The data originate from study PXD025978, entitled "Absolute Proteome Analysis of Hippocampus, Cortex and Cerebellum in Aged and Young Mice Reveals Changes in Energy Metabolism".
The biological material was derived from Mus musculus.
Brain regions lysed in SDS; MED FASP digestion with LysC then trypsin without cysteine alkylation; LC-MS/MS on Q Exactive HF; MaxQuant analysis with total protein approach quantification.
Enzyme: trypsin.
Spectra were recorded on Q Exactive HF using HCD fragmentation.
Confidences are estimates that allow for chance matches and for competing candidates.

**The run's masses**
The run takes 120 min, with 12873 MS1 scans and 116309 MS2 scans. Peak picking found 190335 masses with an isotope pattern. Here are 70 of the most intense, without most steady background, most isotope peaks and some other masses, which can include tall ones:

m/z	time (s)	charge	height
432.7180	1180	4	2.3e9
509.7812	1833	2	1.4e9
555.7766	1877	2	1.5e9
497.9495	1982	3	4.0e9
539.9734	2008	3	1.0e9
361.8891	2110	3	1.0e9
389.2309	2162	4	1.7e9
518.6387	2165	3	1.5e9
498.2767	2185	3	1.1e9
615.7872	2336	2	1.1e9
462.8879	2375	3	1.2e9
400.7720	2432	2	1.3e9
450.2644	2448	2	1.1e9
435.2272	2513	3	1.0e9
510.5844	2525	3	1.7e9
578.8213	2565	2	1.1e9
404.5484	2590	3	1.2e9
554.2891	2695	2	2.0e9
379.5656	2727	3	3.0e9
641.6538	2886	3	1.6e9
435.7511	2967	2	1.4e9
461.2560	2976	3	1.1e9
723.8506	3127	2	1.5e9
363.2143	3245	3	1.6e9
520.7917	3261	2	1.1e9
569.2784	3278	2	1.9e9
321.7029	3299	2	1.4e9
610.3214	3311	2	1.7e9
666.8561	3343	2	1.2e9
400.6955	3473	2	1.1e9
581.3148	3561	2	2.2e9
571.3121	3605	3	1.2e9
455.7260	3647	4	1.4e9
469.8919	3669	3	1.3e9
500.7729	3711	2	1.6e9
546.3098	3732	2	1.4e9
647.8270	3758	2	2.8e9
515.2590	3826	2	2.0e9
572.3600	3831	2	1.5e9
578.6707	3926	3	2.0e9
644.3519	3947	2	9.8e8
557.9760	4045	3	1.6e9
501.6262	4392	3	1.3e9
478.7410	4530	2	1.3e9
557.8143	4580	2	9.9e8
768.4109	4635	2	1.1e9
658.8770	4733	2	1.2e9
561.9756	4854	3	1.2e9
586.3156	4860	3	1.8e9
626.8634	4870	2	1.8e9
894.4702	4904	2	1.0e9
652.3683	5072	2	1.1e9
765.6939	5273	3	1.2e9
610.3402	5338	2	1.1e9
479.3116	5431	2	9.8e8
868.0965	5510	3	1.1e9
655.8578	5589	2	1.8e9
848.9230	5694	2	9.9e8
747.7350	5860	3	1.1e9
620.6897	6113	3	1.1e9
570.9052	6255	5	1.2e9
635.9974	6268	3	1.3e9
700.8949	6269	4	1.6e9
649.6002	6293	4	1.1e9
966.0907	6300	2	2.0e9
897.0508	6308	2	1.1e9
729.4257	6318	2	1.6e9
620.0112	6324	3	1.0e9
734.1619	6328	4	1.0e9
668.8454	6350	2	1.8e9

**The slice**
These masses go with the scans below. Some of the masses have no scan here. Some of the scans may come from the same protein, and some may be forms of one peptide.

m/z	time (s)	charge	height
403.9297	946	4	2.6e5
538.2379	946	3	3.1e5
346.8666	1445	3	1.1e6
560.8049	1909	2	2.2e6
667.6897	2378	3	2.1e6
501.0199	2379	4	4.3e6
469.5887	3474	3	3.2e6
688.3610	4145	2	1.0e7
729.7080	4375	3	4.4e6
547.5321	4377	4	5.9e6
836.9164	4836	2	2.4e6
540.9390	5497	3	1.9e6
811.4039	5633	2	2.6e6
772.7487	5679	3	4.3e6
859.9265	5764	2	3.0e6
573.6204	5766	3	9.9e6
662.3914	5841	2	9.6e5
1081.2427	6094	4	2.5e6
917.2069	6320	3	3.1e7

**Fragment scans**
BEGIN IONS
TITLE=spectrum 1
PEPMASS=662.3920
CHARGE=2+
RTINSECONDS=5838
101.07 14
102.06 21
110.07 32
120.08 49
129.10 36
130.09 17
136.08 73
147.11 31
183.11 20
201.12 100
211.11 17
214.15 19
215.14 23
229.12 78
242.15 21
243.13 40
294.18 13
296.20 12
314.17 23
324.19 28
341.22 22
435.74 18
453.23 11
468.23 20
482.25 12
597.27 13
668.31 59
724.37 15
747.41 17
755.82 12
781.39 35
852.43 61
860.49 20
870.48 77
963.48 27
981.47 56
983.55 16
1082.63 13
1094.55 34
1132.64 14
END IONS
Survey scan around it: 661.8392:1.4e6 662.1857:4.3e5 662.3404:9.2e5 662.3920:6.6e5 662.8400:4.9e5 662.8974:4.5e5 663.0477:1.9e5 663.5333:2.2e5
Call: QLVLPPCDVVIK
Est. probability: 75%
Competing matches: something unlisted (25%)
Peak labels:
y8	870.48
y1-18	129.10
y1	147.11
b3-17	324.19
int(DVV)	314.17
b3	341.22
b2	242.15
a2	214.15
y8^2	435.74
y1-17	130.09
y9	983.55
a1	101.07
y10	1082.63

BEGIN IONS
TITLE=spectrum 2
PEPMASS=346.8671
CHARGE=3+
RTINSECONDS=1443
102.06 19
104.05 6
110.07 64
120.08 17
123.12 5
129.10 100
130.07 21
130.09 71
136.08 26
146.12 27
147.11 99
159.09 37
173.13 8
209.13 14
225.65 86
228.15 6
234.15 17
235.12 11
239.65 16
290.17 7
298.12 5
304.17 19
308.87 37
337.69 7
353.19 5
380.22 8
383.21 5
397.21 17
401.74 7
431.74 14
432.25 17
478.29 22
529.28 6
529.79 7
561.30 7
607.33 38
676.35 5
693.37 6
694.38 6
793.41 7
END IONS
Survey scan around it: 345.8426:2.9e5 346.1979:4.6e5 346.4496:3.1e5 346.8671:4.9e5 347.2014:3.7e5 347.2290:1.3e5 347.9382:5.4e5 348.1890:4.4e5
Call: ARLHEWVK
Est. probability: 99%
Peak labels:
y1-18	129.10
y1	147.11
y1-17	130.09
H immonium	110.07
b5	607.33
W immonium	159.09
b4	478.29
b5^2	304.17
E immonium	102.06
b6^2	397.21
b4^2	239.65
y4	561.30
b6	793.41
b2	228.15

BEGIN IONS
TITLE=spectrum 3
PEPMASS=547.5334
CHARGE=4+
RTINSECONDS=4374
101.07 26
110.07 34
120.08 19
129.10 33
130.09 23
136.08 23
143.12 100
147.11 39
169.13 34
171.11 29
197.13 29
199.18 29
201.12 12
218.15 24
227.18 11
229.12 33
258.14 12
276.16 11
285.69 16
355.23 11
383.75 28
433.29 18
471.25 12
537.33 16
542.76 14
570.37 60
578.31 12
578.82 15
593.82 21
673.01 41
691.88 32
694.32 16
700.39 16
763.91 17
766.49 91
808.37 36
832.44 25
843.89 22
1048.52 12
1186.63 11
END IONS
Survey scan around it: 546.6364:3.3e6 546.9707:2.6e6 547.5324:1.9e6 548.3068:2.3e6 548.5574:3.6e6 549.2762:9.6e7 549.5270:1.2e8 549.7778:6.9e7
Call: AVADYVRNIHDTSDLDAIAK
Est. probability: 90%
Peak labels:
a2	143.12
y18^3	673.01
y1	147.11
H immonium	110.07
y1-18	129.10
b2	171.11
y8	832.44
y2	218.15
y1-17	130.09
Y immonium	136.08
y2-17	201.12
y10	1048.52
Probably mixed in: LLQPDLQPVSASQLYPRHK/4 at m/z 548.31, with b2 227.18, b3 355.23, y4 537.33, y5 700.39, y10 1186.63

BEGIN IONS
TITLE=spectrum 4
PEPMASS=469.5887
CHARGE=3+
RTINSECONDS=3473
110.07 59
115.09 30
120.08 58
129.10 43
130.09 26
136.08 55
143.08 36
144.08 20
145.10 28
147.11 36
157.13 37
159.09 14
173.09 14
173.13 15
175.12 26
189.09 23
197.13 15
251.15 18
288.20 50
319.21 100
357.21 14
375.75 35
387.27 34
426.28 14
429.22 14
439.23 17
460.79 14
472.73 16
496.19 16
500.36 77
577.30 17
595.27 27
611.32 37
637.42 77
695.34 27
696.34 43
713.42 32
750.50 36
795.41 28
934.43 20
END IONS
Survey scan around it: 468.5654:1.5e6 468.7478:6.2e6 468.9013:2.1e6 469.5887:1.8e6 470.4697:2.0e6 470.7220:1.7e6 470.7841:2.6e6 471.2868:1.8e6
Call: HCPSAVVPVELQK
Est. probability: 90%
Peak labels:
H immonium	110.07
y1-18	129.10
y1	147.11
y6	713.42
b6	595.27
y1-17	130.09
b5	496.19
y6^2	357.21

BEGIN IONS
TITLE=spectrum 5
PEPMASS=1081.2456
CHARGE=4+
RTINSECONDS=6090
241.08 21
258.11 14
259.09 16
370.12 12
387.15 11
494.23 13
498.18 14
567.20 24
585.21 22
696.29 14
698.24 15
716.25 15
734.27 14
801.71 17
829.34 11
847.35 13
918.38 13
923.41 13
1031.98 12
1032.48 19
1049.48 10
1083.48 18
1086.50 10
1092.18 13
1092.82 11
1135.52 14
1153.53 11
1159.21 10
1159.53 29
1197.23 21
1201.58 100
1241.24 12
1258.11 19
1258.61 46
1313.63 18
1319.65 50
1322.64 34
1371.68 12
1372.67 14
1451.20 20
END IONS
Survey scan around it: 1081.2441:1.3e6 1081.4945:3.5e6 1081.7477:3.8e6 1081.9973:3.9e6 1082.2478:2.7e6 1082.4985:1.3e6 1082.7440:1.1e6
Call: EEEQSMLAMEDEGTVQLPLEGHYRDDPSVINISDEMSK
Est. probability: 90%
Peak labels:
y21^2	1201.58
y12	1319.65
y22^2 isotope	1258.61
b5-18	585.21
b2-18	241.08
y22^2	1258.11
y18^2 isotope	1032.48
y23-17^2	1313.63
b2	259.09
b6-18	716.25
y30^3	1135.52
y6	696.29
b4-18	498.18
int(EQ)	258.11
b6	734.27
y8	923.41
y4	494.23
b7	847.35
b8	918.38
b3-18	370.12
y24^2	1371.68
y18^2	1031.98
b7-18	829.34
int(EEQ)	387.15
y31^3	1159.21

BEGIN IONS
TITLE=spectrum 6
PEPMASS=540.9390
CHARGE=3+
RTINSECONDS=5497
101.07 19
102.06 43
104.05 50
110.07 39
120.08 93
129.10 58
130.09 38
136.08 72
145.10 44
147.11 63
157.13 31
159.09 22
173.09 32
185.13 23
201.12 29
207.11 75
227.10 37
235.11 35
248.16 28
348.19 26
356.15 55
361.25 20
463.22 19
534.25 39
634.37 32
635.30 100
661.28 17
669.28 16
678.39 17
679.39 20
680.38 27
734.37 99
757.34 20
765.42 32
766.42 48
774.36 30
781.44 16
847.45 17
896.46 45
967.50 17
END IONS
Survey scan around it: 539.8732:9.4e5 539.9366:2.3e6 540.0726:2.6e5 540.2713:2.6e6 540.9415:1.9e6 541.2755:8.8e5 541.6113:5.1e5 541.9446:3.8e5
Call: TAMWGNLLVTADNSK
Est. probability: 99%
Peak labels:
y6	635.30
y7	734.37
y1	147.11
y1-18	129.10
M immonium	104.05
a2	145.10
y5	534.25
y1-17	130.09
b2	173.09
b7	774.36
y3	348.19
W immonium	159.09
b7-17	757.34
y4	463.22
y8	847.45
b6	661.28

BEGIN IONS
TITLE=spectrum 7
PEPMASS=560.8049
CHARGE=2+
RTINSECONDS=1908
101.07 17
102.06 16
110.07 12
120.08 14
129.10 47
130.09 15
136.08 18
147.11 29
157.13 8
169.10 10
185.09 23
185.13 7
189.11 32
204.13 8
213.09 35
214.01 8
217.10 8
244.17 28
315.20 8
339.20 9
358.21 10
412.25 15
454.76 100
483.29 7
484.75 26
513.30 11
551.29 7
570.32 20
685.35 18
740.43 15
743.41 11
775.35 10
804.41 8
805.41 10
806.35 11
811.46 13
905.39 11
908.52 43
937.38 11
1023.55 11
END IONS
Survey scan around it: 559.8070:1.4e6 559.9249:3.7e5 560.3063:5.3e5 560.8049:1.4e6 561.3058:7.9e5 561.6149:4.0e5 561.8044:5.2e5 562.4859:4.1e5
Call: PDPAK(ac)SAPAPK
Est. probability: 99%
Peak labels:
y9^2	454.76
y1-18	129.10
y9	908.52
b2	213.09
y1	147.11
y2	244.17
a2	185.09
y6	570.32
y4	412.25
y7	740.43
y1-17	130.09
y8	811.46
y10	1023.55
int(PA)	169.10
int(PAK(ac))	339.20
y3	315.20
b5	551.29
y5	483.29

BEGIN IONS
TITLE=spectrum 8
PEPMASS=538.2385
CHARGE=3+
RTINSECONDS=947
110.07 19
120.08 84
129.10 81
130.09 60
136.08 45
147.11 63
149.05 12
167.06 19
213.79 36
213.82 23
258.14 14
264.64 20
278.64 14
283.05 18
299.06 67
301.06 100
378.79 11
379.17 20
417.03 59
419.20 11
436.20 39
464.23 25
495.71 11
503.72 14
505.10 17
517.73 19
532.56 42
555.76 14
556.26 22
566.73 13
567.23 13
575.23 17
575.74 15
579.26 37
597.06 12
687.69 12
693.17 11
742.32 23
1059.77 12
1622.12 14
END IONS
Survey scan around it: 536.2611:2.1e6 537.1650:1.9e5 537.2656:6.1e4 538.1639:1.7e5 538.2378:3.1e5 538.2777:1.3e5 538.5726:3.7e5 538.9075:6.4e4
Call: FDRHSNNYDTSEK
Est. probability: 99%
Peak labels:
F immonium	120.08
y1-18	129.10
y1	147.11
y1-17	130.09
Y immonium	136.08
parent-17^3	532.56
b7^2	436.20
y5	579.26
y4	464.23
y6	742.32
b4	556.26
b6^2	379.17
H immonium	110.07
b8^2	517.73
b9^2	575.23
b4^2	278.64
y2-18	258.14
b9-17^2	566.73
b3	419.20

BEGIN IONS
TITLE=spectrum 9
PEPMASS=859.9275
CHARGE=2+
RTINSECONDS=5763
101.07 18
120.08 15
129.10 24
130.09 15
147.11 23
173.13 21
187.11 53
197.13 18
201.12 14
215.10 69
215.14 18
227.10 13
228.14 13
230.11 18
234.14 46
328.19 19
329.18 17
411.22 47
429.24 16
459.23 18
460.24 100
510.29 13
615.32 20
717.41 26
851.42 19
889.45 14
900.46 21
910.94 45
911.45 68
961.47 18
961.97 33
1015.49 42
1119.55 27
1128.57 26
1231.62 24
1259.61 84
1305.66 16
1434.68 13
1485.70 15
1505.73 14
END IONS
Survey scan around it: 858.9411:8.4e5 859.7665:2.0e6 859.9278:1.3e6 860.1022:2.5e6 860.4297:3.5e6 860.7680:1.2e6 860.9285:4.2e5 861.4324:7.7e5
Call: RELSWLDDLMPESK
Est. probability: 90%
Peak labels:
y4	460.24
b10	1259.61
y2	234.14
b8	1015.49
b9	1128.57
a10	1231.62
y1-18	129.10
y1	147.11
b7	900.46
b12	1485.70
y1-17	130.09

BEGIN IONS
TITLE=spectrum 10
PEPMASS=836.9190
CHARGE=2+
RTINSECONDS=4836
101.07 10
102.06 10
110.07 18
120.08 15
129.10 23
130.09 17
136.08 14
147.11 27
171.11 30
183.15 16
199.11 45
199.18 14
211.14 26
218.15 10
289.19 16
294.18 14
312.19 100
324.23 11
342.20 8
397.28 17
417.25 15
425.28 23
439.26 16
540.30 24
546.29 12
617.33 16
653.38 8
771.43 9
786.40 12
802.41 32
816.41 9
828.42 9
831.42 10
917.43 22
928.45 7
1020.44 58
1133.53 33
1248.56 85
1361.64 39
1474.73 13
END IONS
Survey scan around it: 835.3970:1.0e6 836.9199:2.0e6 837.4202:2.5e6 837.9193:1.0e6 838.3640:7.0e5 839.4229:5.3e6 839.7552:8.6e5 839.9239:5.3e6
Call: TPLIDLCDGQAEQAAK
Est. probability: 99%
Peak labels:
b3	312.19
y12	1248.56
y10	1020.44
b2	199.11
y13	1361.64
y11	1133.53
y8	802.41
a2	171.11
y1	147.11
int(PL)	211.14
b5	540.30
b4	425.28
y1-18	129.10
y9	917.43
a4	397.28
y1-17	130.09
y6	617.33
int(PLID)	439.26
int(PL-28)	183.15
y3	289.19
y4	417.25
b3-18	294.18
y14	1474.73
y5	546.29
y15^2	786.40
int(PLI)	324.23
y2	218.15
E immonium	102.06
Q immonium	101.07
b6	653.38
int(LID)	342.20
b9	928.45

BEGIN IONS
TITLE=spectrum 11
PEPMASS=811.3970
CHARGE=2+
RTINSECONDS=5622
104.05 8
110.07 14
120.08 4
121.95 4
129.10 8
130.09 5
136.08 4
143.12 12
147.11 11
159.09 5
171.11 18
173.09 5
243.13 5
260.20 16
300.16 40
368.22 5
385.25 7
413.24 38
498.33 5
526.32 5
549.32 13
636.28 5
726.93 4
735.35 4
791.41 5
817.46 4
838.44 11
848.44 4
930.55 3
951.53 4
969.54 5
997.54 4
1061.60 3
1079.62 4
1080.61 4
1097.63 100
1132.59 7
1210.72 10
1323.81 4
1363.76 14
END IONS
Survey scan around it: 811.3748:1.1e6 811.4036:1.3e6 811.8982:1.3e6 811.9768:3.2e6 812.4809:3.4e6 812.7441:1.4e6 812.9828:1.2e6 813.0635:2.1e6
Compared with scan 6, this peptide measures about 0.98 Da heavier. Recurring here: scan 6's b2 and y1. Shifted by that mass: that scan's y6 to 636.28, y7 to 735.35, y8 to 848.44.
Call: TAMWGNLLVTADN(deam)SK
Est. probability: 70%
Competing matches: something unlisted (30%)
Peak labels:
y1	147.11
y1-18	129.10
M immonium	104.05
y11	1132.59
y1-17	130.09
b2	173.09
W immonium	159.09
y6	636.28
y8	848.44
y7	735.35

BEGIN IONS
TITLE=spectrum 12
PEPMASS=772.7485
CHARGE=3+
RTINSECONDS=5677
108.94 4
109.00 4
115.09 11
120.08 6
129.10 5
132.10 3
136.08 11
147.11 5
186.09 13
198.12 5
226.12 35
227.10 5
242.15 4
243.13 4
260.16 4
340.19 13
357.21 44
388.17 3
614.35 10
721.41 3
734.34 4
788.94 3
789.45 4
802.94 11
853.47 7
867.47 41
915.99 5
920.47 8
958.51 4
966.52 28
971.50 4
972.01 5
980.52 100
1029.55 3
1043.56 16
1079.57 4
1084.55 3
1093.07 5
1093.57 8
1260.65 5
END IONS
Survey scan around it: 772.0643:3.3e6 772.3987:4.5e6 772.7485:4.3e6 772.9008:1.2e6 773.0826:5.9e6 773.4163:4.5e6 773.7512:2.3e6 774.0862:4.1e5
Call: IPIRSFLREDTLYEPEPQI
Est. probability: 90%
Peak labels:
b16^2	980.52
y3	357.21
b14^2	867.47
int(PQ)	226.12
y3-17	340.19
b13^2	802.94
Y immonium	136.08
b10^2	614.35
b18^2 isotope	1093.57
F immonium	120.08
b15^2	915.99
b16-17^2	972.01
int(PQ-28)	198.12
int(EP)	227.10
b18^2	1093.07
y2-18	242.15
y2	260.16
b16-18^2	971.50
y2-17	243.13
b18-17^2	1084.55
y1	132.10
b12^2	721.41

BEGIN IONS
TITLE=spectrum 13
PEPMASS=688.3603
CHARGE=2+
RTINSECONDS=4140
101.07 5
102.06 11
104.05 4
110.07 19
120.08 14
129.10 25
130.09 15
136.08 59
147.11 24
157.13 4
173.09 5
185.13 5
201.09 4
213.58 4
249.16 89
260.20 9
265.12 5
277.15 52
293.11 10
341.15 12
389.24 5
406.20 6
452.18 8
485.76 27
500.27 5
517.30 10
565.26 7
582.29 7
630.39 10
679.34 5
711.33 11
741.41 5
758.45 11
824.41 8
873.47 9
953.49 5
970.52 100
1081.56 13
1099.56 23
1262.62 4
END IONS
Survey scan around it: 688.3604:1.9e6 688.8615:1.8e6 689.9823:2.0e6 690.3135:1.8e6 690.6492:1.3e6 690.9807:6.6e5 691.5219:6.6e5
Call: LYEPDQLQELK
Est. probability: 99%
Peak labels:
y8	970.52
a2	249.16
Y immonium	136.08
b2	277.15
y8^2	485.76
y1-18	129.10
y1	147.11
y9	1099.56
y1-17	130.09
y9-18	1081.56
int(PDQ)	341.15
E immonium	102.06
y6	758.45
int(PDQLQE)	711.33
y5	630.39
y4	517.30
int(YE)	293.11
y2	260.20
y7	873.47
int(PDQLQ)	582.29
b3	406.20
y3	389.24
Q immonium	101.07
int(YE-28)	265.12
y6-17	741.41
y4-17	500.27
y8-17	953.49
y10	1262.62

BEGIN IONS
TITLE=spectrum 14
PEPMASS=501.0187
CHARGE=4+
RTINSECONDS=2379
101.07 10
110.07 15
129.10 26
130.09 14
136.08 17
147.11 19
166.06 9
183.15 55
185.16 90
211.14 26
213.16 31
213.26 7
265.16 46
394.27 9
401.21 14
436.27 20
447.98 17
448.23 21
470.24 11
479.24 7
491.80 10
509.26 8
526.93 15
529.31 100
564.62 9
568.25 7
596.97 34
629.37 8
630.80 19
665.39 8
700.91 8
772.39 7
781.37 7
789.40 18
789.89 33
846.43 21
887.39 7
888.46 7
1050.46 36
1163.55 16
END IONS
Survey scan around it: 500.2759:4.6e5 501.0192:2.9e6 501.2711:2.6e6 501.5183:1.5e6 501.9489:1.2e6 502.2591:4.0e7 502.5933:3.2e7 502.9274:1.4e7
Call: VIPLYGRGSTGQQDPREK
Est. probability: 90%
Peak labels:
y4	529.31
a2	185.16
int(IP-28)	183.15
y4^2	265.16
y16^3	596.97
y14^2	789.89
b2	213.16
y1-18	129.10
int(IP)	211.14
y15^2	846.43
y16^4 isotope	448.23
y1	147.11
Y immonium	136.08
y16^4	447.98
y14^3	526.93
y1-17	130.09
y8-18^2	470.24
Q immonium	101.07
y15^3	564.62
y8^2	479.24
y14-17^2	781.37
y6	772.39

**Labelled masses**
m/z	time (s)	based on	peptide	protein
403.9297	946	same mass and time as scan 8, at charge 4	FDRHSNNYDTSEK	Inpp5k
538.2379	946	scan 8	FDRHSNNYDTSEK	Inpp5k
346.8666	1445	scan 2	ARLHEWVK	FAM120A
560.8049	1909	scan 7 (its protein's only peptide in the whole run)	PDPAK(ac)SAPAPK	H2bc18 (rests on one peptide)
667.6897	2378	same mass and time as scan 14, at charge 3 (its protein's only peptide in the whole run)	VIPLYGRGSTGQQDPREK	Rnf185 (rests on one peptide)
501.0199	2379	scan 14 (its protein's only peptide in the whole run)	VIPLYGRGSTGQQDPREK	Rnf185 (rests on one peptide)
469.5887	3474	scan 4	HCPSAVVPVELQK	FAM120A
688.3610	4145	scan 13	LYEPDQLQELK	FAM120A (or a close relative)
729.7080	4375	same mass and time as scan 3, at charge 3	AVADYVRNIHDTSDLDAIAK	FAM120A
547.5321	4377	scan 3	AVADYVRNIHDTSDLDAIAK	FAM120A
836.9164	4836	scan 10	TPLIDLCDGQAEQAAK	FAM120A
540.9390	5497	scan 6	TAMWGNLLVTADNSK	Slc4a10
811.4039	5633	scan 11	TAMWGNLLVTADN(deam)SK (uncertain)	Slc4a10, if the peptide is right
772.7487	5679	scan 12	IPIRSFLREDTLYEPEPQI	Inpp5k
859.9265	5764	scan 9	RELSWLDDLMPESK	Slc4a10 (or a close relative)
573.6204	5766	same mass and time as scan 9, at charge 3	RELSWLDDLMPESK	Slc4a10 (or a close relative)
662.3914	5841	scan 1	QLVLPPCDVVIK (uncertain)	FAM120A (or a close relative), if the peptide is right
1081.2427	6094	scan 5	EEEQSMLAMEDEGTVQLPLEGHYRDDPSVINISDEMSK	Slc4a10
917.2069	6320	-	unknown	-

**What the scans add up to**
- Scans 2, 3, 4, 10 and 13: 5 peptides of Constitutive coactivator of PPAR-gamma-like protein 1 (FAM120A, Q6A0A9). These scans cover residues 13-25, 103-110, 285-304, 746-756 and 817-832 of its 1112 residues. 1 of the peptides could also come from a close relative. Scan 1 may belong here too.
- Scans 5, 6 and 9: 3 peptides of Sodium-driven chloride bicarbonate exchanger (Slc4a10, Q5DTL9). These scans cover residues 1030-1043 and 1053-1105 of its 1118 residues. 1 of the peptides could also come from a close relative. Scan 11 may belong here too.
- Scans 8 and 12: 2 peptides of Inositol polyphosphate 5-phosphatase K (Inpp5k, Q8C5L6). These scans cover residues 267-279 and 450-468 of its 468 residues.